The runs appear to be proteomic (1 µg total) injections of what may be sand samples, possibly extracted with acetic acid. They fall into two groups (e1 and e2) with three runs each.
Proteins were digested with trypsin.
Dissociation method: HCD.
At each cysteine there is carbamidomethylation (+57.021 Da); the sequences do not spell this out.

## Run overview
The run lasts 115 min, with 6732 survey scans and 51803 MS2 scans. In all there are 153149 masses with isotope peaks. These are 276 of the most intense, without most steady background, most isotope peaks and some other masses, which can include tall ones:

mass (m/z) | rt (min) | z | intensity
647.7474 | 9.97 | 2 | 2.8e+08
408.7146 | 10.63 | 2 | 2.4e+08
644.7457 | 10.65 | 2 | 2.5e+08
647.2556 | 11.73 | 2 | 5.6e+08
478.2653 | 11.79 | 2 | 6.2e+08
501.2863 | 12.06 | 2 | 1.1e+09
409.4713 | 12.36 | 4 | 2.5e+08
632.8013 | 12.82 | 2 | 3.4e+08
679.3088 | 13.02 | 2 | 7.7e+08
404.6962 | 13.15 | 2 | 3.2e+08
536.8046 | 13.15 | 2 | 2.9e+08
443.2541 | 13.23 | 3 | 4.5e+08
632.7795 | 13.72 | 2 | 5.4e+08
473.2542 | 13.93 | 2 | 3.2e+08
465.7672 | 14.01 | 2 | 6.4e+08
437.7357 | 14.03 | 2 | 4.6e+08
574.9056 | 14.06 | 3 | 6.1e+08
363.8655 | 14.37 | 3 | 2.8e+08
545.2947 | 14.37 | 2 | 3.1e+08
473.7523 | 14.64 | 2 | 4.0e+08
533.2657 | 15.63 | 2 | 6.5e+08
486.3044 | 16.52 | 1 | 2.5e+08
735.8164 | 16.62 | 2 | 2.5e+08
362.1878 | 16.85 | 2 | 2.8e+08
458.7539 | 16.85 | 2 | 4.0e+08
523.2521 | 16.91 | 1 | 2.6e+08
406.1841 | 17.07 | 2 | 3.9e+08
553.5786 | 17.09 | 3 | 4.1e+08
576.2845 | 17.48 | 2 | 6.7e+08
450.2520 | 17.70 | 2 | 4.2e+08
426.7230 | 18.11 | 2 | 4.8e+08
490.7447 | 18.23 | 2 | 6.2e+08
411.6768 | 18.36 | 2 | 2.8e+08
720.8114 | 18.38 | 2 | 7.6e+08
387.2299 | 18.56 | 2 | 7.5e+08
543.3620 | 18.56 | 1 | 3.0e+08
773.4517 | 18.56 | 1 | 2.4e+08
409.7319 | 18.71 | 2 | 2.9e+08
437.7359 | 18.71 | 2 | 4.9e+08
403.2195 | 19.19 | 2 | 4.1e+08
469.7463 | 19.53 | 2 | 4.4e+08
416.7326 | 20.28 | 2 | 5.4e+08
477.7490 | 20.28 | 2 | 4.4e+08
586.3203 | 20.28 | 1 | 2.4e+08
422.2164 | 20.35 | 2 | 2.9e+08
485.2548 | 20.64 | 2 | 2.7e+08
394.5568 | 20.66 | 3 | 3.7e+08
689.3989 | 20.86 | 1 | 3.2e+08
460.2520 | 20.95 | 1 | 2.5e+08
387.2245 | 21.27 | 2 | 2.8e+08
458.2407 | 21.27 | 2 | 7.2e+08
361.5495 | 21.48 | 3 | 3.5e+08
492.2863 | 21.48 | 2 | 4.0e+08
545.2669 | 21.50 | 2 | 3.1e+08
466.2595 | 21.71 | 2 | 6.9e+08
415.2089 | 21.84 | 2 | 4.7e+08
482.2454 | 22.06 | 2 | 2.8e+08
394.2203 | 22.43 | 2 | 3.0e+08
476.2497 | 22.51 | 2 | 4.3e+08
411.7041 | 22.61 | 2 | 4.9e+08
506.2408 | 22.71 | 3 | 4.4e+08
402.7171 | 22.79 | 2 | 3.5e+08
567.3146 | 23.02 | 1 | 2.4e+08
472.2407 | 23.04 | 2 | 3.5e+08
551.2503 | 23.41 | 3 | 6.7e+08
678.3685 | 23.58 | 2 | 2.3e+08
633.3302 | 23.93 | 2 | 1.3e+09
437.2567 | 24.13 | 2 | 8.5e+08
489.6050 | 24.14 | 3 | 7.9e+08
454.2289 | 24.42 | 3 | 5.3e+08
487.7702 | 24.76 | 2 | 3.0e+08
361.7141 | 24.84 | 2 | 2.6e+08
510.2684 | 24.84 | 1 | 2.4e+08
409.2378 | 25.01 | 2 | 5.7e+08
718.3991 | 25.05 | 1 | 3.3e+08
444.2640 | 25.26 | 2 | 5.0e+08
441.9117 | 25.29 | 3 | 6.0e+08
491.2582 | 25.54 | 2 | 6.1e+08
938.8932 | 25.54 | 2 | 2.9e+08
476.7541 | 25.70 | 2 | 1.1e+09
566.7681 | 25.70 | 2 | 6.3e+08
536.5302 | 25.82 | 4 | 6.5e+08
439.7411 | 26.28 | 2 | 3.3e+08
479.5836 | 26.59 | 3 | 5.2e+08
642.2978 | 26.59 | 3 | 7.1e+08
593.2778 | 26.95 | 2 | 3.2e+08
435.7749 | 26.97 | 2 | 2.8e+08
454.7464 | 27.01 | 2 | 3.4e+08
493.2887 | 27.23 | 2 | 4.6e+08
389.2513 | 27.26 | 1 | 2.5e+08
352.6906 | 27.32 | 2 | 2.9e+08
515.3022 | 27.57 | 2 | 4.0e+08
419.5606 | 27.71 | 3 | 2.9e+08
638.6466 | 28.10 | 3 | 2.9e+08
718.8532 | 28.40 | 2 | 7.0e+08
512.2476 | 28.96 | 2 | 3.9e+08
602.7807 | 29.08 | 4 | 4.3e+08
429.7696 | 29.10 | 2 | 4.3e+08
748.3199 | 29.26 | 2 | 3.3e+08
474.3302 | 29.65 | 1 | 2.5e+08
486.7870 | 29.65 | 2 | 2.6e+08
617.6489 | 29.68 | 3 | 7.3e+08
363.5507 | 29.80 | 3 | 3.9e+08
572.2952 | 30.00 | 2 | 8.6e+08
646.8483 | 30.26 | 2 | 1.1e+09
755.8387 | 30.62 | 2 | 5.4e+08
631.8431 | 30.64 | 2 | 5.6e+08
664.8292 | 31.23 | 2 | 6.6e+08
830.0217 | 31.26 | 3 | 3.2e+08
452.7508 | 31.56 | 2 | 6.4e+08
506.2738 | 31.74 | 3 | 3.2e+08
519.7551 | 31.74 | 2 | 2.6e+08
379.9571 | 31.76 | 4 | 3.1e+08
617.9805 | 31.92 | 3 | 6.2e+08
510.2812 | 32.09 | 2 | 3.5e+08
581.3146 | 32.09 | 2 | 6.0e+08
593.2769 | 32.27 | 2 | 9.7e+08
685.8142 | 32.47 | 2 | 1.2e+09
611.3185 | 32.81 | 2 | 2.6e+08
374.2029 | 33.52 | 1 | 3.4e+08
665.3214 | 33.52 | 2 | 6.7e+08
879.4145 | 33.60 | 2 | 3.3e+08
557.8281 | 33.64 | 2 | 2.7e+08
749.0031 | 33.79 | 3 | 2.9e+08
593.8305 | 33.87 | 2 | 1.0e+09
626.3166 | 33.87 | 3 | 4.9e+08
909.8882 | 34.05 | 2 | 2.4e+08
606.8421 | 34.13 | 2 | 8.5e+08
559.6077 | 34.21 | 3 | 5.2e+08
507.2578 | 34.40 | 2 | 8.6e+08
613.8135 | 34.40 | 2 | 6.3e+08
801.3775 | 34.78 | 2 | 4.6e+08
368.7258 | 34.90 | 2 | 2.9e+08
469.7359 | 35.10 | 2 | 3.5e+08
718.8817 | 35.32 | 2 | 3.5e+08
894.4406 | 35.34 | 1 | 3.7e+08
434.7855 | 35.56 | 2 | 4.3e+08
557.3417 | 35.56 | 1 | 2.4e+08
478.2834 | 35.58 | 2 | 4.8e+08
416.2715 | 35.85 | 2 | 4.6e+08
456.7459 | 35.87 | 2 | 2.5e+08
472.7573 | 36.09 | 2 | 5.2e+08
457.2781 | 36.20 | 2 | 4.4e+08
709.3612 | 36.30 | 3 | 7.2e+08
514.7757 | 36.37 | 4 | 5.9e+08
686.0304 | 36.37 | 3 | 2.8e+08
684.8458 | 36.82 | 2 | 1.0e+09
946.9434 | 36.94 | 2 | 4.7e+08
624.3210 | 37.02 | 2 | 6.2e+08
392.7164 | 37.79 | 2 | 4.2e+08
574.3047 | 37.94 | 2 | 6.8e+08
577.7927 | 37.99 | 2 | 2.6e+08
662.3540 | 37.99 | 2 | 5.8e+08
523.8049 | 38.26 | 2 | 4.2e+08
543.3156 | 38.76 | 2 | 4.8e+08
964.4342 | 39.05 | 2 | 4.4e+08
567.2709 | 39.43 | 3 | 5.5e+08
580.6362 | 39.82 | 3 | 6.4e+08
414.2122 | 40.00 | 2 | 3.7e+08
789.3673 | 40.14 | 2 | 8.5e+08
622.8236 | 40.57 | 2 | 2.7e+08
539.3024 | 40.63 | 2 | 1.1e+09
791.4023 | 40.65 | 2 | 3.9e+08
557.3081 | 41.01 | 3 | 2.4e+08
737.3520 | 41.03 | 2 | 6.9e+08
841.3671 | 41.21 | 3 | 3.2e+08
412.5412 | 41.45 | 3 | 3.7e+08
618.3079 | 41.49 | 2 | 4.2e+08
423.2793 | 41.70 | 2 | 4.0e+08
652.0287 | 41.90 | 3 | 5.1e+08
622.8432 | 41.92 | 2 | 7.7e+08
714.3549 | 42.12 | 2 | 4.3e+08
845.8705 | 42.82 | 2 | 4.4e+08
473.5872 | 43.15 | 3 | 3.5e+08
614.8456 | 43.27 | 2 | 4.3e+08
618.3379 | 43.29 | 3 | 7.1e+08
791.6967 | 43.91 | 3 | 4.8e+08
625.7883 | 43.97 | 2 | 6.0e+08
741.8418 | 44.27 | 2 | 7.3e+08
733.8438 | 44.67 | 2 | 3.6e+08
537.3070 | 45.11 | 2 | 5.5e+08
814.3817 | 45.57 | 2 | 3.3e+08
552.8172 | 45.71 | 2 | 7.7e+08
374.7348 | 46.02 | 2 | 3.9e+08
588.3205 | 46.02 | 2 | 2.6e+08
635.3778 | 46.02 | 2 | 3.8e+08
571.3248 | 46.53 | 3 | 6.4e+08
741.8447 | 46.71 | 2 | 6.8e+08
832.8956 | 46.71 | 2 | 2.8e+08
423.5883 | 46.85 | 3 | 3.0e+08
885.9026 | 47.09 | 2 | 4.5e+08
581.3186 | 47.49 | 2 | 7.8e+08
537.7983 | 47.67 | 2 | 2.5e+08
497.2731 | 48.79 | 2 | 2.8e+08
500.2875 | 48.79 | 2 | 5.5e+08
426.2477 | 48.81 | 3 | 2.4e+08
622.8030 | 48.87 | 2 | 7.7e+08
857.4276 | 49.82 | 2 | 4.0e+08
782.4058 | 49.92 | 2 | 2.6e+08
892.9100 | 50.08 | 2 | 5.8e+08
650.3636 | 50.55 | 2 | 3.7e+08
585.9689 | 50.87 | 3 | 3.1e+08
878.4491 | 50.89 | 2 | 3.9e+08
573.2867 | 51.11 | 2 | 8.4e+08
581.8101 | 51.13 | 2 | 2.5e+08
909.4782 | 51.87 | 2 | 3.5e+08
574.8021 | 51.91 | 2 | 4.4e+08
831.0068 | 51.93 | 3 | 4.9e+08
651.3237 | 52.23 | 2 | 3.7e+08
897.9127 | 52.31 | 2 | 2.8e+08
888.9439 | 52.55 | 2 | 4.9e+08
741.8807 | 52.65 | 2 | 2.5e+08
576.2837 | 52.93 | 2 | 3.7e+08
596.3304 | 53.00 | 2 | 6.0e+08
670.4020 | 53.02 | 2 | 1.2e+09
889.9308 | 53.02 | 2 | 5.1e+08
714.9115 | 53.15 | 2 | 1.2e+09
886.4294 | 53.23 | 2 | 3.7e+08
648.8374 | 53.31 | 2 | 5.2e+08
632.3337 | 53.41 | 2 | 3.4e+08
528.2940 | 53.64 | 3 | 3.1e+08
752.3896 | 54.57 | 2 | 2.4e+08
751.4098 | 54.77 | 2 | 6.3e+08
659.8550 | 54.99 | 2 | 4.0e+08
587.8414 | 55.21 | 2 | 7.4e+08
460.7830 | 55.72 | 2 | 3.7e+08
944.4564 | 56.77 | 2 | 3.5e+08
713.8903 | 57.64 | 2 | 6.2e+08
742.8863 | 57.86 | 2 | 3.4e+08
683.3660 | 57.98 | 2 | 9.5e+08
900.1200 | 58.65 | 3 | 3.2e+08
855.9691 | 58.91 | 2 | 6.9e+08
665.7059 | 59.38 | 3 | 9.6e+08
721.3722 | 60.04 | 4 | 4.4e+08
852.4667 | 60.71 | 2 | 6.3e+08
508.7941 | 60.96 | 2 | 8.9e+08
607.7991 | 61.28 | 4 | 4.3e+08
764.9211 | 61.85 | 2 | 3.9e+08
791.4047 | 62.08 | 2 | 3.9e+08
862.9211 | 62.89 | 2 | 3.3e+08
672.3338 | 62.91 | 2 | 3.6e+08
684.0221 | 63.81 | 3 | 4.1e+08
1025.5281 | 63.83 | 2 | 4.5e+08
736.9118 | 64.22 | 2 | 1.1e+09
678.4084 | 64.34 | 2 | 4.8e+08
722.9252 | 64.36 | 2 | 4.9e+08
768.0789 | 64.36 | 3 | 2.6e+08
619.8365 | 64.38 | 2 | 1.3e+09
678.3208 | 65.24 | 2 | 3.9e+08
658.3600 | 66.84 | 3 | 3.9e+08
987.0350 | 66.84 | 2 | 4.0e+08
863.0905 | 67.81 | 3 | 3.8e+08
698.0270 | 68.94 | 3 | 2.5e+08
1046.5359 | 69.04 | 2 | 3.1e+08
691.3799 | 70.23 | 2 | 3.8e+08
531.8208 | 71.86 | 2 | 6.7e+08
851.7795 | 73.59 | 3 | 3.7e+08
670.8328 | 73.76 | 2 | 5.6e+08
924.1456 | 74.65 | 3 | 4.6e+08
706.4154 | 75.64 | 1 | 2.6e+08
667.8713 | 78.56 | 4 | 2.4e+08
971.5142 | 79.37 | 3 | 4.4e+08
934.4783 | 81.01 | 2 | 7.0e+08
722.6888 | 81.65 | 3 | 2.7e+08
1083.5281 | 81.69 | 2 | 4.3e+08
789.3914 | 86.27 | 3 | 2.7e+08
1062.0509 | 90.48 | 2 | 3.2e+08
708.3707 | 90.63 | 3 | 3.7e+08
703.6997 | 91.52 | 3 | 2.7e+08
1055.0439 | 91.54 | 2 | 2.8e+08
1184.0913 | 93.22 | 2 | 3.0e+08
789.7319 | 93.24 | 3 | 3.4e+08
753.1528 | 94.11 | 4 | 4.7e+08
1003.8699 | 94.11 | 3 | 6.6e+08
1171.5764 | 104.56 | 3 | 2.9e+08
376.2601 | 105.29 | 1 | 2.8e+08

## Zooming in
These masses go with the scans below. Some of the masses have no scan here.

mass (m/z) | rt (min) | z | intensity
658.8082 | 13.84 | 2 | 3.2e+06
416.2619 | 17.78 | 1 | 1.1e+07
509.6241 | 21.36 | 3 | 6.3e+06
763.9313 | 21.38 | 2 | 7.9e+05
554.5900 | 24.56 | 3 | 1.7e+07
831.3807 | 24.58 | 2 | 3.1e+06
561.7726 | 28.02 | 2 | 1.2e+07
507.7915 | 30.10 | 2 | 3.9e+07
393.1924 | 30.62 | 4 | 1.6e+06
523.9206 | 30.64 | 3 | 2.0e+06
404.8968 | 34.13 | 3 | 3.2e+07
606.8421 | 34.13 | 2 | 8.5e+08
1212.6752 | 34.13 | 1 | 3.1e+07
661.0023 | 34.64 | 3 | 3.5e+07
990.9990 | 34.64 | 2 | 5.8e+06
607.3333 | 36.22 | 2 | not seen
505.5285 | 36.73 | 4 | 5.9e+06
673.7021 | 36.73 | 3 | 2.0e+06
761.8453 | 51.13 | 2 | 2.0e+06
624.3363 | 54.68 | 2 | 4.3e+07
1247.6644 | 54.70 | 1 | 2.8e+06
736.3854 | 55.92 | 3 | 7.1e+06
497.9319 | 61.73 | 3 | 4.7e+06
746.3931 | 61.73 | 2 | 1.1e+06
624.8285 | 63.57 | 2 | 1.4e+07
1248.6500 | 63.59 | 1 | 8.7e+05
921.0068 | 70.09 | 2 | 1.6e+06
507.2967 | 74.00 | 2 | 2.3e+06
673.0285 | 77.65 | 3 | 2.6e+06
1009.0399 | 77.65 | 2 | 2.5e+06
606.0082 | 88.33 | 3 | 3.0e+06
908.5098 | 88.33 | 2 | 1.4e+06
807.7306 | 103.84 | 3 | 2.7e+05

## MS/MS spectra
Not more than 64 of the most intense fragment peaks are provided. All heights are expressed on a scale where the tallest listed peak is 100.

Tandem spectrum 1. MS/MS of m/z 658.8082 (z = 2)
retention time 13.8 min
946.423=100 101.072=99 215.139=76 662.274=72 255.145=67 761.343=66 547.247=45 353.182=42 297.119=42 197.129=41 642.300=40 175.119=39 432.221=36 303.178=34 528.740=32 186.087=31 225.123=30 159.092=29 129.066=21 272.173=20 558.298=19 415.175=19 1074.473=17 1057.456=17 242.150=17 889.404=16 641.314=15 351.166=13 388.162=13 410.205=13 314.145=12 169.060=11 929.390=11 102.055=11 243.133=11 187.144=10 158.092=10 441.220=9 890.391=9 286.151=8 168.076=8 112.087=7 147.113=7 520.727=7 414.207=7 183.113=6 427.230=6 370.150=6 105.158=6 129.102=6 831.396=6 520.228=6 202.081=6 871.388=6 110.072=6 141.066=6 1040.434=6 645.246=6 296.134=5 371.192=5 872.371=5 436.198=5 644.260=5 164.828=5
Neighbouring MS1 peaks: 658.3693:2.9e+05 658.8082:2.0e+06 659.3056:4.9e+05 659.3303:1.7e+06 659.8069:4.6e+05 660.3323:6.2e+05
Annotated peaks: {"175.119": "y1", "303.178": "y2", "432.221": "y3", "547.247": "y4", "662.274": "y5", "761.343": "y6", "889.404": "y7", "946.423": "y8", "1074.473": "y9", "243.133": "b2", "371.192": "b3", "158.092": "y1-NH3", "286.151": "y2-NH3", "414.207": "y3-H2O", "644.260": "y5-H2O", "645.246": "y5-NH3", "871.388": "y7-H2O", "872.371": "y7-NH3", "436.198": "y7-H2O(2+)", "929.390": "y8-NH3", "1057.456": "y9-NH3", "528.740": "y9-H2O(2+)", "225.123": "b2-H2O", "353.182": "b3-H2O", "410.205": "b4-H2O", "102.055": "a1", "215.139": "a2", "186.087": "internal-QG", "242.150": "internal-LQ", "314.145": "internal-QGQ", "427.230": "internal-LQGQ", "101.072": "imm(Q)", "112.087": "imm(R-NH3)"}
Proposed sequence: ELQGQVDDEQR [very high]

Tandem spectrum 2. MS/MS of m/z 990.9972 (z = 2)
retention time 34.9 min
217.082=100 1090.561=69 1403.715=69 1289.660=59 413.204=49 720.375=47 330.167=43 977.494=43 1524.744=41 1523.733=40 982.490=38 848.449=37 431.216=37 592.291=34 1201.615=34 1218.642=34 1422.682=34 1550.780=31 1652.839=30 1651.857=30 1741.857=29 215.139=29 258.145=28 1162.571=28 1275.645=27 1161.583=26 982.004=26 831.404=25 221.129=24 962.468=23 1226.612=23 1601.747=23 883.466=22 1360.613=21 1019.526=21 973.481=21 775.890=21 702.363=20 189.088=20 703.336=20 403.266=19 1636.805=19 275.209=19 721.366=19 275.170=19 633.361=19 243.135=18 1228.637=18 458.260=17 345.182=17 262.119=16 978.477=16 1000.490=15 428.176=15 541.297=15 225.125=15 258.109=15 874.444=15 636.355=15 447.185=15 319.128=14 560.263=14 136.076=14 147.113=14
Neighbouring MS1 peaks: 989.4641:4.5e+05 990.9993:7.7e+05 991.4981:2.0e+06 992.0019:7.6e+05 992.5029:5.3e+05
Annotated peaks: {"147.113": "y1", "275.209": "y2", "403.266": "y3", "633.361": "y5", "848.449": "y7", "977.494": "y8", "1218.642": "y10", "1289.660": "y11", "1403.715": "y12", "702.363": "y12(2+)", "1550.780": "y13", "775.890": "y13(2+)", "217.082": "b2", "330.167": "b3", "431.216": "b4", "1201.615": "y10-NH3", "874.444": "y15-NH3(2+)", "413.204": "b4-H2O", "189.088": "a2", "982.004": "parent-H2O(2+)", "982.490": "parent-NH3(2+)", "215.139": "internal-IT", "225.125": "internal-EI-H2O", "243.135": "internal-EI", "258.109": "internal-EQ", "262.119": "internal-FN"}
Proposed sequence: SEITFNAQLEQSTEQKK [very high]

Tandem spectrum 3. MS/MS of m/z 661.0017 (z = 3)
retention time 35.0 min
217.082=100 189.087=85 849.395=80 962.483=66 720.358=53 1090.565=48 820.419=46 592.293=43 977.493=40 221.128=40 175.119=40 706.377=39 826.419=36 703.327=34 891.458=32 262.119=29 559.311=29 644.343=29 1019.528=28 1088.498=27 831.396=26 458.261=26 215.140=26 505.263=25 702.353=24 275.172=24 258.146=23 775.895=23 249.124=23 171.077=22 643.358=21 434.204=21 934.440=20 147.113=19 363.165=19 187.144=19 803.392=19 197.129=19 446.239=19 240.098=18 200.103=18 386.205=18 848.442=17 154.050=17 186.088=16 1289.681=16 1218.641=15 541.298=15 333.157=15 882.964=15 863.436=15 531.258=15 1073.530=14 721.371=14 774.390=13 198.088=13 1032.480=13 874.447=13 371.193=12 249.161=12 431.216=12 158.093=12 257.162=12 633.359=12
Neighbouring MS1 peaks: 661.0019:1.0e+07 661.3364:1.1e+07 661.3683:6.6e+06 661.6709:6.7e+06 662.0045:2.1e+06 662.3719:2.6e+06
Annotated peaks: {"147.113": "y1", "275.172": "y2", "505.263": "y4", "592.293": "y5", "720.358": "y6", "849.395": "y7", "962.483": "y8", "458.261": "b4", "559.311": "b5", "706.377": "b6", "820.419": "b7", "891.458": "b8", "446.239": "b8(2+)", "1019.528": "b9", "257.162": "y2-H2O", "258.146": "y2-NH3", "386.205": "y3-H2O", "703.327": "y6-NH3", "831.396": "y7-H2O", "541.298": "b5-H2O", "803.392": "b7-NH3", "158.093": "internal-NA-CO", "171.077": "internal-ST-H2O", "186.088": "internal-NA", "187.144": "internal-IT-CO", "189.087": "internal-ST", "197.129": "internal-IT-H2O", "200.103": "internal-AQ", "215.140": "internal-IT", "217.082": "internal-SE", "221.128": "internal-TF-CO", "249.124": "internal-TF", "262.119": "internal-FN", "333.157": "internal-FNA", "363.165": "internal-TFN", "371.193": "internal-QLE", "431.216": "internal-SEIT", "434.204": "internal-TFNA"}
Proposed sequence: KSEITFNAQLEQSTEQK [high]

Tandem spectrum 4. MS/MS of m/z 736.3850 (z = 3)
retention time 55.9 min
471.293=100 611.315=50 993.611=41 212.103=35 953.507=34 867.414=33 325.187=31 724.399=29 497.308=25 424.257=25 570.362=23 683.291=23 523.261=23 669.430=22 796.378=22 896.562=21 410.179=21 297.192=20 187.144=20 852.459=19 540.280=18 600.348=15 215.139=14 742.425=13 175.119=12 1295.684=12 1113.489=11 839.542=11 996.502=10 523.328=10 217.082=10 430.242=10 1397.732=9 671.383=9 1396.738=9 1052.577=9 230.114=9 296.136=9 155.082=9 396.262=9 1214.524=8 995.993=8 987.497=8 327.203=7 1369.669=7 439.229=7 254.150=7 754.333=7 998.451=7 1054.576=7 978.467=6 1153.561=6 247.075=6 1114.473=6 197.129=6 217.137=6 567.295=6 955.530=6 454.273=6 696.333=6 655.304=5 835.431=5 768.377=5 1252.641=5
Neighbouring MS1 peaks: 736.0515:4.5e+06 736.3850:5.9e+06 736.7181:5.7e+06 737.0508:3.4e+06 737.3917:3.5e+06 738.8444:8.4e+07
Annotated peaks: {"471.293": "y4", "570.362": "y5", "669.430": "y6", "839.542": "y8", "896.562": "y9", "993.611": "y10", "497.308": "y10(2+)", "296.136": "b3", "410.179": "b4", "523.261": "b5", "683.291": "b6", "796.378": "b7", "867.414": "b8", "998.451": "b9", "1113.489": "b10", "1214.524": "b11", "155.082": "internal-PG", "197.129": "internal-VP", "212.103": "internal-PN", "217.082": "internal-DT", "247.075": "internal-MD", "325.187": "internal-PNI", "327.203": "internal-GGLV", "424.257": "internal-VPNI", "523.328": "internal-PGGLVV"}
Proposed sequence: ASHNICLAMDTPGGLVVPNIK [very high]
Probable co-eluting peptide: LTGTLEGHTGWVTQIATYTR (3+), giving y1 175.119, b2 215.139, y3 439.229, y4 540.280, y5 611.315, y6 724.399, y7 852.459, y8 953.507, y9 1052.577, b11 1153.561, b12 1252.641, y11 1295.684

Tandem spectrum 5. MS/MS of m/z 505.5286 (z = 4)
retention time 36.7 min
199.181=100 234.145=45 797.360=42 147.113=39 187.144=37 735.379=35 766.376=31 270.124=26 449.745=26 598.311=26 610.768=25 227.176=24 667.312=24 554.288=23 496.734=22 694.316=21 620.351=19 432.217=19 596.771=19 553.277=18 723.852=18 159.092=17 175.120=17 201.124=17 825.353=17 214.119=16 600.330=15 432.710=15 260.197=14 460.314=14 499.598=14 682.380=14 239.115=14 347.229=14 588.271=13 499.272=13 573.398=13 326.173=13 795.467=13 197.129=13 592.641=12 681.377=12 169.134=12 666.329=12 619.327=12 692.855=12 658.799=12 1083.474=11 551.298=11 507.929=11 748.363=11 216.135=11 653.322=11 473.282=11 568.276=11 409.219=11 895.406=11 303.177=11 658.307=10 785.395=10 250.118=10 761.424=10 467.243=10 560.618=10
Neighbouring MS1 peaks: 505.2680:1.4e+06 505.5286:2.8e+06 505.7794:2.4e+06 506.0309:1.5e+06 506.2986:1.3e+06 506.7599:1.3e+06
Annotated peaks: {"147.113": "y1", "234.145": "y2", "347.229": "y3", "460.314": "y4", "573.398": "y5", "692.855": "y12(2+)", "507.929": "y13(3+)", "560.618": "y15(3+)", "227.176": "b2", "723.852": "b13(2+)", "216.135": "y2-H2O", "199.181": "a2", "409.219": "internal-LGTH"}
Proposed sequence: LILGTHTSDEQNHLLISK [very high]

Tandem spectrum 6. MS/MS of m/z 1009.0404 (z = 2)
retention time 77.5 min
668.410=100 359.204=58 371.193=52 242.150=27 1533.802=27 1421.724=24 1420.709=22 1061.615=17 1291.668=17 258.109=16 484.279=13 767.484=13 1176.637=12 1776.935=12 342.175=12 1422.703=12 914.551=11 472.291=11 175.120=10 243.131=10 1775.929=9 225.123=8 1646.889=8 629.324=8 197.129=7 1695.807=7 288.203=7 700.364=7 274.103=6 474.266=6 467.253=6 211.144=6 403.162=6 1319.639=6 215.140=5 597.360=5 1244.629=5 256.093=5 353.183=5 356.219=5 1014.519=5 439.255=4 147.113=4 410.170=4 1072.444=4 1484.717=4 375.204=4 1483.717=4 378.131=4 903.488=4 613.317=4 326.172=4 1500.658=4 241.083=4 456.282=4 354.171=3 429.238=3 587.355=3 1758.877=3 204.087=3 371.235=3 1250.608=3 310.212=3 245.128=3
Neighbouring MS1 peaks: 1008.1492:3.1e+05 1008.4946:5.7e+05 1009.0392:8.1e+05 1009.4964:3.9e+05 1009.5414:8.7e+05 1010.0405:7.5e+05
Annotated peaks: {"175.120": "y1", "359.204": "y3", "472.291": "y4", "668.410": "y6", "767.484": "y7", "914.551": "y8", "1061.615": "y9", "1176.637": "y10", "1291.668": "y11", "1420.709": "y12", "1533.802": "y13", "1646.889": "y14", "1775.929": "y15", "242.150": "b2", "371.193": "b3", "484.279": "b4", "597.360": "b5", "1250.608": "b10", "245.128": "y2-NH3", "342.175": "y3-NH3", "1758.877": "y15-NH3", "225.123": "b2-NH3", "353.183": "b3-H2O", "354.171": "b3-NH3", "467.253": "b4-NH3", "456.282": "a4", "197.129": "internal-VP", "211.144": "internal-IP", "258.109": "internal-QE", "310.212": "internal-PVI", "356.219": "internal-EIL", "378.131": "internal-DDF", "410.170": "internal-DFF", "1421.724": "y12 13C", "1776.935": "y15 13C"}
Proposed sequence: IQEILEDDFFVPVIPSR [very high]

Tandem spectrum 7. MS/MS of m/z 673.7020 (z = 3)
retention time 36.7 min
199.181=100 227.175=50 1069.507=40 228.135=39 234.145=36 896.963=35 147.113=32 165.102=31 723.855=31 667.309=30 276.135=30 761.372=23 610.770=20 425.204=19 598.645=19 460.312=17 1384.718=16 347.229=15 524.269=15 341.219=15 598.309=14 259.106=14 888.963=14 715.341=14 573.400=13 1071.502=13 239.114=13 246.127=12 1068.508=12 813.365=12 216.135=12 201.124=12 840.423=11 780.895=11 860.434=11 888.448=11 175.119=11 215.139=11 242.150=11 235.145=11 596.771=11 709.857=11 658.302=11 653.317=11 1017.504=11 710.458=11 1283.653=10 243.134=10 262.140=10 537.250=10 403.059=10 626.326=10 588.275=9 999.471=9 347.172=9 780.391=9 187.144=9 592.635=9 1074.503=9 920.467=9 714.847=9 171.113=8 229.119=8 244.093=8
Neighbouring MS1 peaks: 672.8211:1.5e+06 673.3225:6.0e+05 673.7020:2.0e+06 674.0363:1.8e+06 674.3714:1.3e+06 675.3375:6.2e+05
Same neutral mass as scan 5, at another charge and at about the same time. Shared peaks include scan 5's b2, b13(2+), y1, y2, y3, y4 and y5.
Annotated peaks: {"147.113": "y1", "234.145": "y2", "347.229": "y3", "460.312": "y4", "573.400": "y5", "710.458": "y6", "1283.653": "y11", "1384.718": "y12", "840.423": "y15(2+)", "896.963": "y16(2+)", "227.175": "b2", "598.309": "b11(2+)", "723.855": "b13(2+)", "780.391": "b14(2+)", "216.135": "y2-H2O", "888.448": "y16-NH3(2+)", "714.847": "b13-H2O(2+)", "715.341": "b13-NH3(2+)", "199.181": "a2", "171.113": "internal-LG", "201.124": "internal-IS", "239.114": "internal-TH", "780.895": "b14(2+) 13C"}
Proposed sequence: LILGTHTSDEQNHLLISK [very high]

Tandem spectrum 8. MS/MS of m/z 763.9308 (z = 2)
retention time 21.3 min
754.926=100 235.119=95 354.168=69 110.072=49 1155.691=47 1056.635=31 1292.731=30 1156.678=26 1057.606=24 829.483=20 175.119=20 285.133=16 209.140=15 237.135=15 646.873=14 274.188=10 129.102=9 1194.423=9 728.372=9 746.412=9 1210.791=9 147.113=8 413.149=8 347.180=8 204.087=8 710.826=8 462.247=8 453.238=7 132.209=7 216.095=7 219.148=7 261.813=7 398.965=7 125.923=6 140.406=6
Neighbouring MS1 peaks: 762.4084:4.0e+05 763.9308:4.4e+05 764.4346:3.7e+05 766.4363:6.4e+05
Annotated peaks: {"175.119": "y1", "829.483": "y8", "1056.635": "y10", "1155.691": "y11", "1292.731": "y12", "646.873": "y12(2+)", "235.119": "b2", "354.168": "b3-H2O", "453.238": "b4-H2O", "754.926": "parent-H2O(2+)", "209.140": "internal-HV-CO", "237.135": "internal-HV", "462.247": "internal-PHVQ", "110.072": "imm(H)"}
Proposed sequence: HPHVQVIAGNVVTR [high]

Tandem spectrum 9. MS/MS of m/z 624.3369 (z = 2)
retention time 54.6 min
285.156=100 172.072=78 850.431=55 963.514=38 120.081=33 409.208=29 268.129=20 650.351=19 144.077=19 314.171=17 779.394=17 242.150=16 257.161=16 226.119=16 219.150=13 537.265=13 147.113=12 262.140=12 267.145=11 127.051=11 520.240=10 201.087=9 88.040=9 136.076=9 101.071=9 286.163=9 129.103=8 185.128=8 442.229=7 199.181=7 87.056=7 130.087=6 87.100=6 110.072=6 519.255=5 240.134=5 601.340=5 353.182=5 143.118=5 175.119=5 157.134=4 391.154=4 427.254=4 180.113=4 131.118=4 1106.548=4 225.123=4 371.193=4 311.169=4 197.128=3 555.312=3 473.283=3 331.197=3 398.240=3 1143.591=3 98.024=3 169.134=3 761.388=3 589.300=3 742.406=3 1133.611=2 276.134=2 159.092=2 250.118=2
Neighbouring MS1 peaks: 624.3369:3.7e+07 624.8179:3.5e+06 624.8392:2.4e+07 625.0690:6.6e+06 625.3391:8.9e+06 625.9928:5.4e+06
Annotated peaks: {"147.113": "y1", "262.140": "y2", "409.208": "y3", "537.265": "y4", "650.351": "y5", "779.394": "y6", "850.431": "y7", "963.514": "y8", "1133.611": "y10", "172.072": "b2", "285.156": "b3", "398.240": "b4", "129.103": "y1-H2O", "130.087": "y1-NH3", "519.255": "y4-H2O", "520.240": "y4-NH3", "761.388": "y6-H2O", "267.145": "b3-H2O", "268.129": "b3-NH3", "87.056": "a1", "144.077": "a2", "257.161": "a3", "157.134": "internal-IA-CO", "185.128": "internal-IA", "201.087": "internal-AE", "242.150": "internal-LQ", "276.134": "internal-QF", "314.171": "internal-IAE", "353.182": "internal-ELQ-H2O", "371.193": "internal-ELQ", "427.254": "internal-LIAE", "442.229": "internal-AELQ", "88.040": "imm(D)", "101.071": "imm(Q)", "120.081": "imm(F)"}
Proposed sequence: NGLIAELQFDK [very high]

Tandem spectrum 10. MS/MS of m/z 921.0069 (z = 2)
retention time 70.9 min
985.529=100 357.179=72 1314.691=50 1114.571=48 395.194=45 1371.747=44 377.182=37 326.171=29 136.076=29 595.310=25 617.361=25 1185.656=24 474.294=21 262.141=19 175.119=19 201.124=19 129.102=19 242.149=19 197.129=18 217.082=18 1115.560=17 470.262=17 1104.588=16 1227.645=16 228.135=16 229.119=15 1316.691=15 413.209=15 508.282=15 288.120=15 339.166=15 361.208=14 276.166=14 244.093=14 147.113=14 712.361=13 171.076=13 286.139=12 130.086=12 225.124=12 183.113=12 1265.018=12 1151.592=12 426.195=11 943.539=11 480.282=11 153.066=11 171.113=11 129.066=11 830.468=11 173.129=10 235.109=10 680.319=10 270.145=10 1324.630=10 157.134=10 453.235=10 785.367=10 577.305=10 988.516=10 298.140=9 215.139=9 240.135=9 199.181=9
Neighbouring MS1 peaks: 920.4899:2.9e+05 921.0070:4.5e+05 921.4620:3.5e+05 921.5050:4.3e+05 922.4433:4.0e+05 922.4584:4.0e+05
Annotated peaks: {"147.113": "y1", "262.141": "y2", "361.208": "y3", "474.294": "y4", "830.468": "y7", "943.539": "y8", "1185.656": "y10", "1371.747": "y12", "129.066": "b2", "242.149": "b3", "357.179": "b4", "470.262": "b5", "129.102": "y1-H2O", "130.086": "y1-NH3", "339.166": "b4-H2O", "286.139": "internal-GLD"}
Proposed sequence: AGLDISVNQLNEIIVDK [very high]

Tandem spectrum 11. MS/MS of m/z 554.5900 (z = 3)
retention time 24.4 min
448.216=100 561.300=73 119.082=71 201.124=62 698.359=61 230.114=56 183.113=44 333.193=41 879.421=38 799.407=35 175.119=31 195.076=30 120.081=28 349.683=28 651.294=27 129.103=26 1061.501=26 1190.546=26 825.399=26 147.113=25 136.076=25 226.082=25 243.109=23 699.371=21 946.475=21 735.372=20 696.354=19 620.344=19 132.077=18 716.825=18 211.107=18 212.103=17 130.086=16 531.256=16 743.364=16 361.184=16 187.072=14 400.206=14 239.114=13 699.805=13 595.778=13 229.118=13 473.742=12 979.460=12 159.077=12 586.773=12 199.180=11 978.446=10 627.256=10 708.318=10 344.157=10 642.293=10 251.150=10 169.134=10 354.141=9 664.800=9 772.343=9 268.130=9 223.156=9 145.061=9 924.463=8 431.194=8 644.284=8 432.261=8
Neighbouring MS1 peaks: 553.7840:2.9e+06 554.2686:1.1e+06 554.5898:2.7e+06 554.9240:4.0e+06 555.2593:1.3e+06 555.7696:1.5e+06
Annotated peaks: {"175.119": "y1", "361.184": "y3", "448.216": "y4", "561.300": "y5", "698.359": "y6", "349.683": "y6(2+)", "799.407": "y7", "400.206": "y7(2+)", "946.475": "y8", "473.742": "y8(2+)", "1061.501": "y9", "531.256": "y9(2+)", "1190.546": "y10", "595.778": "y10(2+)", "716.825": "y12(2+)", "230.114": "b2", "344.157": "b3", "651.294": "b11(2+)", "431.194": "y4-NH3", "586.773": "y10-H2O(2+)", "708.318": "y12-NH3(2+)", "772.343": "y13-NH3(2+)", "212.103": "b2-H2O", "642.293": "b11-H2O(2+)", "145.061": "internal-SG", "159.077": "internal-GE-CO", "183.113": "internal-IS-H2O", "187.072": "internal-GE", "201.124": "internal-IS", "223.156": "internal-HI-CO", "239.114": "internal-TH", "243.109": "internal-QN", "251.150": "internal-HI", "120.081": "imm(F)"}
Proposed sequence: TQNQEDFTHISGER [very high]

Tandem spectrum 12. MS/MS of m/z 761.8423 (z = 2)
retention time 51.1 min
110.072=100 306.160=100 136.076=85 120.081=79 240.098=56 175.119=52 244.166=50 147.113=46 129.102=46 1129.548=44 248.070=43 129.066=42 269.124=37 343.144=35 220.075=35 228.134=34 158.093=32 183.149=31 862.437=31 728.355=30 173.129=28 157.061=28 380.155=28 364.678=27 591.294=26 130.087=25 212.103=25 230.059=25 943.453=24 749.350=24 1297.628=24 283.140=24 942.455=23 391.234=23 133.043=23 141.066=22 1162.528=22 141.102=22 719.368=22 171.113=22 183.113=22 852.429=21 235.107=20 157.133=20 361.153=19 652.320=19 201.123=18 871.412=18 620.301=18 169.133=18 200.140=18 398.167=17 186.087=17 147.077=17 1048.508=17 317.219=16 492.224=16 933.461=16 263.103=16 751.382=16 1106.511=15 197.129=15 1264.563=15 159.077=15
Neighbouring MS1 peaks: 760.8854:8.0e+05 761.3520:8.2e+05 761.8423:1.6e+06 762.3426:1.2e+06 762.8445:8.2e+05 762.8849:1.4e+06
Annotated peaks: {"147.113": "y1", "244.166": "y2", "391.234": "y3", "620.301": "y5", "749.350": "y6", "862.437": "y7", "933.461": "y8", "1048.508": "y9", "1162.528": "y10", "248.070": "b2", "361.153": "b3", "129.102": "y1-H2O", "130.087": "y1-NH3", "230.059": "b2-H2O", "343.144": "b3-H2O", "133.043": "a1", "220.075": "a2", "120.081": "imm(F)"}
Proposed sequence: CSINDALENDFPK [high]

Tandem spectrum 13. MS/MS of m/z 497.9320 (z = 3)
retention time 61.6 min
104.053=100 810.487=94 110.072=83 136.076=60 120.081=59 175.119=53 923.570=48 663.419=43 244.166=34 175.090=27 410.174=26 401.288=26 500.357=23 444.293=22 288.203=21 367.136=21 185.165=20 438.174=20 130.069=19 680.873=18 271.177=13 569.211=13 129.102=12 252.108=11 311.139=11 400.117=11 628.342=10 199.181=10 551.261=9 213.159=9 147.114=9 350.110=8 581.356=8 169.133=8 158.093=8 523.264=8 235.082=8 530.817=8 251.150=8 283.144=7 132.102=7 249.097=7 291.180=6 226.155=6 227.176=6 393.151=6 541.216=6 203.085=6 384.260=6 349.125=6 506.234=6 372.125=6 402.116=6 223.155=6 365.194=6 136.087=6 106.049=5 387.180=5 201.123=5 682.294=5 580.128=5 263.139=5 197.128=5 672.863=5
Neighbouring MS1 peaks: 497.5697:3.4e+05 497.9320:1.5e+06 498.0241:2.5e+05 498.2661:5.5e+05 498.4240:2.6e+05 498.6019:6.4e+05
Annotated peaks: {"175.119": "y1", "288.203": "y2", "401.288": "y3", "500.357": "y4", "663.419": "y5", "810.487": "y6", "923.570": "y7", "530.817": "y8(2+)", "680.873": "y11(2+)", "203.085": "b2", "569.211": "b5", "682.294": "b6", "158.093": "y1-NH3", "271.177": "y2-NH3", "384.260": "y3-NH3", "175.090": "a2", "541.216": "a5", "185.165": "internal-VL-CO", "199.181": "internal-LL-CO", "213.159": "internal-VL", "223.155": "internal-HL-CO", "227.176": "internal-LL", "251.150": "internal-HL", "252.108": "internal-NH", "263.139": "internal-YV", "283.144": "internal-FY-CO", "311.139": "internal-FY", "365.194": "internal-NHL", "367.136": "internal-DNH", "438.174": "internal-ADNH", "104.053": "imm(M)", "110.072": "imm(H)", "120.081": "imm(F)", "136.076": "imm(Y)"}
Proposed sequence: MADNHLFYVLLR [very high]

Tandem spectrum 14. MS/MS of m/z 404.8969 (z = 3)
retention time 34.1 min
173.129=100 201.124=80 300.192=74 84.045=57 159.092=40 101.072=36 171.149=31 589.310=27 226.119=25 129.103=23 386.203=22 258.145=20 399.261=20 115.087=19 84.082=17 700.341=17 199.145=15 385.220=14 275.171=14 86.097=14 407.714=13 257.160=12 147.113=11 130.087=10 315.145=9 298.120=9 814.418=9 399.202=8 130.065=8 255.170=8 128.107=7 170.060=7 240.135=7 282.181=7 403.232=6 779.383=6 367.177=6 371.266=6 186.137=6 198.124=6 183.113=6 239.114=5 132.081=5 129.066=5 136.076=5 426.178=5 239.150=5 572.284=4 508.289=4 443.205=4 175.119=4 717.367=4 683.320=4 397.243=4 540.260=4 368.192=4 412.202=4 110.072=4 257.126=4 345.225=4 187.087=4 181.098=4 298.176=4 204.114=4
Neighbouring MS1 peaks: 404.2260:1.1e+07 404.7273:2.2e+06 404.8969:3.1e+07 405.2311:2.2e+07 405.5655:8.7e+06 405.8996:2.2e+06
Annotated peaks: {"147.113": "y1", "275.171": "y2", "403.232": "y3", "589.310": "y4", "717.367": "y5", "814.418": "y6", "407.714": "y6(2+)", "201.124": "b2", "300.192": "b3", "399.261": "b4", "129.103": "y1-H2O", "130.087": "y1-NH3", "257.160": "y2-H2O", "258.145": "y2-NH3", "385.220": "y3-H2O", "386.203": "y3-NH3", "572.284": "y4-NH3", "700.341": "y5-NH3", "399.202": "y6-NH3(2+)", "183.113": "b2-H2O", "282.181": "b3-H2O", "173.129": "a2", "371.266": "a4", "171.149": "internal-VV-CO", "198.124": "internal-PQ-CO", "199.145": "internal-VV", "226.119": "internal-PQ", "257.126": "internal-QQ", "315.145": "internal-QW", "412.202": "internal-PQW", "443.205": "internal-QWQ", "540.260": "internal-PQWQ", "84.045": "imm(Q-NH3)", "84.082": "imm(K-NH3)", "101.072": "imm(Q)", "159.092": "imm(W)"}
Proposed sequence: TVVVPQWQQK [very high]

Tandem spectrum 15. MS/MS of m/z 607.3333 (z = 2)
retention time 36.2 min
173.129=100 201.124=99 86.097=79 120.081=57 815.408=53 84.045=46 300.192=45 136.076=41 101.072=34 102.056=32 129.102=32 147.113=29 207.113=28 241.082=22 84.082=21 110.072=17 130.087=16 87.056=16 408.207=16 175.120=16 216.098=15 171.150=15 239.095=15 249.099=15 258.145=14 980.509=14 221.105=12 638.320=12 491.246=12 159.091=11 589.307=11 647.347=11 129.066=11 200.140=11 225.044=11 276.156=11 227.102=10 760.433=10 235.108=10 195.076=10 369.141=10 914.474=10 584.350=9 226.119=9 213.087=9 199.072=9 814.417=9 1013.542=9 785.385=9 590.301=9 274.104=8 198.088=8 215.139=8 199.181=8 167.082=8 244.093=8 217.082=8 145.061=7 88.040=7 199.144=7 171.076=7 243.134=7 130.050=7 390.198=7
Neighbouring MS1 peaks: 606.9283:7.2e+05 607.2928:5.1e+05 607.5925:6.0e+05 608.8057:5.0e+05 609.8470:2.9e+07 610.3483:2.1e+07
Compared with scan 14, the neutral mass is about 0.98 Da heavier. Shared peaks include that scan's b2, b3 and y1. Moved by the same mass, divided by the ion's charge: scan 14's y2 to 276.156, y6 to 815.408, y6(2+) to 408.207.
Annotated peaks: {"147.113": "y1", "276.156": "y2", "815.408": "y6", "408.207": "y6(2+)", "914.474": "y7", "1013.542": "y8", "201.124": "b2", "300.192": "b3", "129.102": "y1-H2O", "130.087": "y1-NH3", "258.145": "y2-H2O", "173.129": "a2", "84.045": "imm(Q-NH3)", "84.082": "imm(K-NH3)", "101.072": "imm(Q)", "159.091": "imm(W)"}
Proposed sequence: TVVVPQWQQ(+0.98)K [high]; or TVVVPQ(+0.98)WQQK [very low]
The fragments leave the site open.

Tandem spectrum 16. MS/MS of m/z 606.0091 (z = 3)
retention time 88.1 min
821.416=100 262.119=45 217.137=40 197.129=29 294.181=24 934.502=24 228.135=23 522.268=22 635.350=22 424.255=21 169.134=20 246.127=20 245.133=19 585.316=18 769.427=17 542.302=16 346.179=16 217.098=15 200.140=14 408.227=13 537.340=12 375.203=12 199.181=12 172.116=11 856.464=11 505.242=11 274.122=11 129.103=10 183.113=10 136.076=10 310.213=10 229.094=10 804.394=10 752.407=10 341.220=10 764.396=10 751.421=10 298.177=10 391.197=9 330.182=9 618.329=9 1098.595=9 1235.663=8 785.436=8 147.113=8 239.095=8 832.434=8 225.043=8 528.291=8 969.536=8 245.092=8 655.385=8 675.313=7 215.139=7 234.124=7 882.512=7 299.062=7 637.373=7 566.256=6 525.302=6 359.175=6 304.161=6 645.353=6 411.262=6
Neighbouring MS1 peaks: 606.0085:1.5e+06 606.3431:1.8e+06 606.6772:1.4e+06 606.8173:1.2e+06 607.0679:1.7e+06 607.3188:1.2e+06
Annotated peaks: {"147.113": "y1", "294.181": "y2", "408.227": "y3", "522.268": "y4", "635.350": "y5", "764.396": "y6", "821.416": "y7", "934.502": "y8", "245.133": "b2", "346.179": "b3", "542.302": "b5", "655.385": "b6", "769.427": "b7", "882.512": "b8", "129.103": "y1-H2O", "391.197": "y3-NH3", "505.242": "y4-NH3", "618.329": "y5-NH3", "804.394": "y7-NH3", "637.373": "b6-H2O", "751.421": "b7-H2O", "752.407": "b7-NH3", "217.137": "a2", "169.134": "internal-PV-CO", "197.129": "internal-PV", "200.140": "internal-IN-CO", "215.139": "internal-LT", "228.135": "internal-IN", "229.094": "internal-NN", "298.177": "internal-TPV", "310.213": "internal-PVI", "341.220": "internal-INL", "411.262": "internal-LTPV", "424.255": "internal-PVIN", "537.340": "internal-PVINL"}
Proposed sequence: MLTPVINLLGEINNFK [very high]
Probable co-eluting peptide: FNIICLEDLAHEIATVGPHFK (4+), giving b2 262.119, b3 375.203, y4 528.291, y5 585.316, y7 785.436, y8 856.464, y10 1098.595

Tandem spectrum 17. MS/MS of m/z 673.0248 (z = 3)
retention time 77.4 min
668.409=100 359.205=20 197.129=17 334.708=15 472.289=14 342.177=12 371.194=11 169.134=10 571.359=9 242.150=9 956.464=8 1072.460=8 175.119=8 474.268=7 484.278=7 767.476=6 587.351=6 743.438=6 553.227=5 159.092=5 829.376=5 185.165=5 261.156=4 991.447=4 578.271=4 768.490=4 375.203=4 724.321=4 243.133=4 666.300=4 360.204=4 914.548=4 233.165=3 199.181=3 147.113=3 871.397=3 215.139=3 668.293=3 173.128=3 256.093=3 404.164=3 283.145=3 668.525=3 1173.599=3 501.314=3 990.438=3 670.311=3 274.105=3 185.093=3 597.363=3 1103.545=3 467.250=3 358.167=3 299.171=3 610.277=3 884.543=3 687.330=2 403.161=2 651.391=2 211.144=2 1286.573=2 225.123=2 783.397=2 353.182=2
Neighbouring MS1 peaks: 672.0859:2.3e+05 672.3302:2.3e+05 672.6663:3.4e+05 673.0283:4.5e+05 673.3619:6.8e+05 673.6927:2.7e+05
Same neutral mass as scan 6, in a different charge state and at about the same time. Shared peaks include scan 6's b4, b5, y1, y3, y4, y6, y7 and y8.
Annotated peaks: {"175.119": "y1", "359.205": "y3", "472.289": "y4", "571.359": "y5", "668.409": "y6", "334.708": "y6(2+)", "767.476": "y7", "914.548": "y8", "242.150": "b2", "371.194": "b3", "484.278": "b4", "597.363": "b5", "956.464": "b8", "342.177": "y3-NH3", "651.391": "y6-NH3", "225.123": "b2-NH3", "353.182": "b3-H2O", "467.250": "b4-NH3", "169.134": "internal-VP-CO", "185.093": "internal-PS", "197.129": "internal-VP", "211.144": "internal-IP", "215.139": "internal-EI-CO", "243.133": "internal-EI"}
Proposed sequence: IQEILEDDFFVPVIPSR [very high]

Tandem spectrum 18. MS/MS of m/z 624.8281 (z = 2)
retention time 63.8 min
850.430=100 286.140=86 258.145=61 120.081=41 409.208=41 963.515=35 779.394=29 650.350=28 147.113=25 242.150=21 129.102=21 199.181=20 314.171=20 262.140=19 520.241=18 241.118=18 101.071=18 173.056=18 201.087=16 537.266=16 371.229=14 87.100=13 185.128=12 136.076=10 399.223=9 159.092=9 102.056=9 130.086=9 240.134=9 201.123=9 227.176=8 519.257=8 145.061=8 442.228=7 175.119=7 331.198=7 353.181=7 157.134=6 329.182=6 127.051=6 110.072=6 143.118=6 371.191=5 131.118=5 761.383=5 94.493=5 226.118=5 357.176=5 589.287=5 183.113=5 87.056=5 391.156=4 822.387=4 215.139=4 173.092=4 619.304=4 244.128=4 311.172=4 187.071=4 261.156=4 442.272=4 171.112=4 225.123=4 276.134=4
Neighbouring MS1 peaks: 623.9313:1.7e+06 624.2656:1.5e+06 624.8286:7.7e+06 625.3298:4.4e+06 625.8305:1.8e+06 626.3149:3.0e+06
Against scan 9, the neutral mass is about 0.98 Da heavier. The peaks in common include that scan's y1, y2, y3, y4, y5, y6, y7 and y8. Shifted by that mass: that scan's b2 to 173.056, b3 to 286.140, b4 to 399.223.
Annotated peaks: {"147.113": "y1", "262.140": "y2", "409.208": "y3", "537.266": "y4", "650.350": "y5", "779.394": "y6", "850.430": "y7", "963.515": "y8", "173.056": "b2", "286.140": "b3", "399.223": "b4", "129.102": "y1-H2O", "130.086": "y1-NH3", "244.128": "y2-H2O", "519.257": "y4-H2O", "520.241": "y4-NH3", "761.383": "y6-H2O", "145.061": "a2", "258.145": "a3", "371.229": "a4", "143.118": "internal-GL-CO", "157.134": "internal-IA-CO", "171.112": "internal-GL", "173.092": "internal-AE-CO", "185.128": "internal-IA", "199.181": "internal-LI-CO", "201.087": "internal-AE", "227.176": "internal-LI", "242.150": "internal-LQ", "276.134": "internal-QF", "314.171": "internal-IAE", "353.181": "internal-ELQ-H2O", "371.191": "internal-ELQ", "442.228": "internal-AELQ", "101.071": "imm(Q)", "102.056": "imm(E)", "120.081": "imm(F)"}
Proposed sequence: N(+0.98)GLIAELQFDK [very high]

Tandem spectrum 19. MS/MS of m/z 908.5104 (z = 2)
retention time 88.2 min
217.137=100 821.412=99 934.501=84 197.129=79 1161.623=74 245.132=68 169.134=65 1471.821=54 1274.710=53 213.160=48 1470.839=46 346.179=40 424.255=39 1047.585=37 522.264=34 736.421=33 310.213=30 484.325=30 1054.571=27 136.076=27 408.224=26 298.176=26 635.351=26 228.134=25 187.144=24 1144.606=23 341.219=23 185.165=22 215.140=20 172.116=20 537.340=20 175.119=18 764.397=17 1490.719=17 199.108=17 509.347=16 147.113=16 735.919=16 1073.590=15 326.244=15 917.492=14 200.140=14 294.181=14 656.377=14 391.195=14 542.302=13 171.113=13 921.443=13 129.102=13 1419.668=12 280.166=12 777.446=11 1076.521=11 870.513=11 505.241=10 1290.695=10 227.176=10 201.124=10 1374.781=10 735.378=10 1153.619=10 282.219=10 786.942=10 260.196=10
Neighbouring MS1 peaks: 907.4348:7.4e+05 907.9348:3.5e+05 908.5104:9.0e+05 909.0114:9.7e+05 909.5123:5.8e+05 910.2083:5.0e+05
The same neutral mass as scan 16, at another charge and at about the same time. The peaks in common include that scan's y1, y2, y3, y4, y5, y6, y7 and y8.
Annotated peaks: {"147.113": "y1", "294.181": "y2", "408.224": "y3", "522.264": "y4", "635.351": "y5", "764.397": "y6", "821.412": "y7", "934.501": "y8", "1047.585": "y9", "1161.623": "y10", "1274.710": "y11", "1470.839": "y13", "735.919": "y13(2+)", "245.132": "b2", "346.179": "b3", "542.302": "b5", "129.102": "y1-H2O", "391.195": "y3-NH3", "505.241": "y4-NH3", "1144.606": "y10-NH3", "217.137": "a2", "169.134": "internal-PV-CO", "171.113": "internal-LG", "185.165": "internal-VI-CO", "187.144": "internal-LT-CO", "197.129": "internal-PV", "199.108": "internal-TP", "200.140": "internal-IN-CO", "213.160": "internal-VI", "215.140": "internal-LT", "227.176": "internal-LL", "228.134": "internal-IN", "280.166": "internal-TPV-H2O", "298.176": "internal-TPV", "310.213": "internal-PVI", "341.219": "internal-INL", "424.255": "internal-PVIN", "537.340": "internal-PVINL"}
Proposed sequence: MLTPVINLLGEINNFK [very high]

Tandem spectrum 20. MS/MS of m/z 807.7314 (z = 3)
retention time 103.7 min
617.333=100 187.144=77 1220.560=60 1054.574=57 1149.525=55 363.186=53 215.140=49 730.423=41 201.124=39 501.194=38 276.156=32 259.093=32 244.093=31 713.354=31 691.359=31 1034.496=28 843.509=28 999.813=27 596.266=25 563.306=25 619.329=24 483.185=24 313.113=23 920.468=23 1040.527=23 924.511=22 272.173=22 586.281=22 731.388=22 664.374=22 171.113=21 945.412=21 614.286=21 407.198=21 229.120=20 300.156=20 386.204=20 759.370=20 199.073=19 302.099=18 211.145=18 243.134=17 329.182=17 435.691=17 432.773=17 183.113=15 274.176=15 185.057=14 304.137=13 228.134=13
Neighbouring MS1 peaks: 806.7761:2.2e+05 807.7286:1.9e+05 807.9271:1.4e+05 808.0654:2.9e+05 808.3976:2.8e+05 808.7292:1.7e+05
Annotated peaks: {"276.156": "y2", "363.186": "y3", "563.306": "y5", "691.359": "y6", "1034.496": "y9", "1149.525": "y10", "1220.560": "y11", "215.140": "b2", "329.182": "b3", "731.388": "b7", "713.354": "b7-H2O", "187.144": "a2", "300.156": "internal-EVA", "302.099": "internal-ADD"}
Proposed sequence: TLNVTMALEEVADDIDQSLSEK [high]

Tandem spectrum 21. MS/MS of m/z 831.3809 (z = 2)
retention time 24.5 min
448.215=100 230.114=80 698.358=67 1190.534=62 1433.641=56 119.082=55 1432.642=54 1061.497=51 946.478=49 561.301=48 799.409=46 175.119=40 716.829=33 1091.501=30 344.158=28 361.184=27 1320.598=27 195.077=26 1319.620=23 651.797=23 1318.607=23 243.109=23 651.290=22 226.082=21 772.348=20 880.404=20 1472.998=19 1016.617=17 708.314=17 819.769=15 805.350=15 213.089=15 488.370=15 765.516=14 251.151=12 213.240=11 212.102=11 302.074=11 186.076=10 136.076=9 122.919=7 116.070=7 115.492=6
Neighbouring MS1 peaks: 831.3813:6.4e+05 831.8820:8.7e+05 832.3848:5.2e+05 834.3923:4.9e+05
Same neutral mass as scan 11, at another charge and at about the same time. Recurring here: that scan's y4, y5, y6, y7, y8, y9, y10 and y12(2+).
Annotated peaks: {"175.119": "y1", "361.184": "y3", "448.215": "y4", "561.301": "y5", "698.358": "y6", "799.409": "y7", "946.478": "y8", "1061.497": "y9", "1190.534": "y10", "1318.607": "y11", "1432.642": "y12", "716.829": "y12(2+)", "230.114": "b2", "344.158": "b3", "651.290": "b11(2+)", "708.314": "y12-NH3(2+)", "772.348": "y13-NH3(2+)", "212.102": "b2-H2O", "213.089": "b2-NH3", "243.109": "internal-QN", "251.151": "internal-HI", "651.797": "b11(2+) 13C", "1319.620": "y11 13C", "1433.641": "y12 13C"}
Proposed sequence: TQNQEDFTHISGER [very high]

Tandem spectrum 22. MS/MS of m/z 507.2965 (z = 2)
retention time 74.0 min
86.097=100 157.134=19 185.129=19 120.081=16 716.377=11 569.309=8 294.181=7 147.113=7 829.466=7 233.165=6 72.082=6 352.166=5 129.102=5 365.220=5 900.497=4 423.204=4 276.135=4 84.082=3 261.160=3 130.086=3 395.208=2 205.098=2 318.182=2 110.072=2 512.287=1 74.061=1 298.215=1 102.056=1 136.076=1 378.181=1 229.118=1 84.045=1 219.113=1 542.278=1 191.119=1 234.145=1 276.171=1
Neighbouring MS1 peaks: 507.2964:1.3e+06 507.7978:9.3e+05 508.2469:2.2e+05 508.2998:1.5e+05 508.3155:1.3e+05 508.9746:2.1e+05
Annotated peaks: {"147.113": "y1", "294.181": "y2", "365.220": "y3", "512.287": "y4", "569.309": "y5", "716.377": "y6", "829.466": "y7", "900.497": "y8", "185.129": "b2", "298.215": "b3", "129.102": "y1-H2O", "130.086": "y1-NH3", "276.171": "y2-H2O", "157.134": "a2", "191.119": "internal-FA-CO", "205.098": "internal-FG", "219.113": "internal-FA", "233.165": "internal-IF-CO", "261.160": "internal-IF", "276.135": "internal-GFA", "318.182": "internal-IFG", "352.166": "internal-FGF", "423.204": "internal-FGFA", "84.082": "imm(K-NH3)", "86.097": "imm(L/I)", "120.081": "imm(F)"}
Proposed sequence: IAIFGFAFK [very high]

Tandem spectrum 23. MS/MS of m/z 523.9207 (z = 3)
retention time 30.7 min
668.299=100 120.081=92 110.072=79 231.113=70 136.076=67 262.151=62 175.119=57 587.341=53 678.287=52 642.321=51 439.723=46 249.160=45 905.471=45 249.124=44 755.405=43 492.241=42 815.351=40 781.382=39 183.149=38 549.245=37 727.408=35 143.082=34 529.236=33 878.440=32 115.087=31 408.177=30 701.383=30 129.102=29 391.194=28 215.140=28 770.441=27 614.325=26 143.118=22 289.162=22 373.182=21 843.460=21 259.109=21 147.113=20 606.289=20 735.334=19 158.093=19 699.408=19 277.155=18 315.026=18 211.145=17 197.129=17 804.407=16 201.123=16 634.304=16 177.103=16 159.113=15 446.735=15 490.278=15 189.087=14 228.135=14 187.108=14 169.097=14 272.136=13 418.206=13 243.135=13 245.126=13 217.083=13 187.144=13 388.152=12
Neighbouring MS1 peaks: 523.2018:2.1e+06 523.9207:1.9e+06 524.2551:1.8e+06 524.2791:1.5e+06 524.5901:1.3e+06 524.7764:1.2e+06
Annotated peaks: {"175.119": "y1", "289.162": "y2", "418.206": "y3", "549.245": "y4", "678.287": "y5", "815.351": "y6", "408.177": "y6(2+)", "272.136": "b2", "529.236": "b4", "642.321": "b5", "755.405": "b6", "446.735": "b7(2+)", "158.093": "y1-NH3", "373.182": "a3", "614.325": "a5", "727.408": "a6", "110.072": "imm(H)"}
Proposed sequence: DREQLIHEMENR [very high]

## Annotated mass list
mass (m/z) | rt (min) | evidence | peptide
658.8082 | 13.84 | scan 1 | ELQGQVDDEQR
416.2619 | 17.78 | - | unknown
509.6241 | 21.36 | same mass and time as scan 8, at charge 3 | HPHVQVIAGNVVTR
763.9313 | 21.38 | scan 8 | HPHVQVIAGNVVTR
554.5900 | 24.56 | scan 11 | TQNQEDFTHISGER
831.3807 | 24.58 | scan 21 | TQNQEDFTHISGER
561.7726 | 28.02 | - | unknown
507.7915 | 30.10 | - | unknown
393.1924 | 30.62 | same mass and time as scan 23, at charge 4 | DREQLIHEMENR
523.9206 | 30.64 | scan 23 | DREQLIHEMENR
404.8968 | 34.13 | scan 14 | TVVVPQWQQK
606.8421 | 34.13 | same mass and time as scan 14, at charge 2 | TVVVPQWQQK
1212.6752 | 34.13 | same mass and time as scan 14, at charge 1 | TVVVPQWQQK
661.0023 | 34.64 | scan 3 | KSEITFNAQLEQSTEQK
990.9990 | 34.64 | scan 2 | SEITFNAQLEQSTEQKK
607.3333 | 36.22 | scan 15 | TVVVPQWQQ(+0.98)K (site uncertain)
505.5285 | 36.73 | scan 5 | LILGTHTSDEQNHLLISK
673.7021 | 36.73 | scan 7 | LILGTHTSDEQNHLLISK
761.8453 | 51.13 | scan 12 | CSINDALENDFPK
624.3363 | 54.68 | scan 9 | NGLIAELQFDK
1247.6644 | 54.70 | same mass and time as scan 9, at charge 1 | NGLIAELQFDK
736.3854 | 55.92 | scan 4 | ASHNICLAMDTPGGLVVPNIK
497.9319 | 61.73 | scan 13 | MADNHLFYVLLR
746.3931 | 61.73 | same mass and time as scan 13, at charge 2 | MADNHLFYVLLR
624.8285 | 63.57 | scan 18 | N(+0.98)GLIAELQFDK
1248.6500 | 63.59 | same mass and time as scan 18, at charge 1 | N(+0.98)GLIAELQFDK
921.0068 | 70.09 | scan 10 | AGLDISVNQLNEIIVDK
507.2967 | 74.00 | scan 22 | IAIFGFAFK
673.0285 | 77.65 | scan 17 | IQEILEDDFFVPVIPSR
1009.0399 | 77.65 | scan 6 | IQEILEDDFFVPVIPSR
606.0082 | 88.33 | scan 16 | MLTPVINLLGEINNFK
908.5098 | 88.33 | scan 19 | MLTPVINLLGEINNFK
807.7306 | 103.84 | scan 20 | TLNVTMALEEVADDIDQSLSEK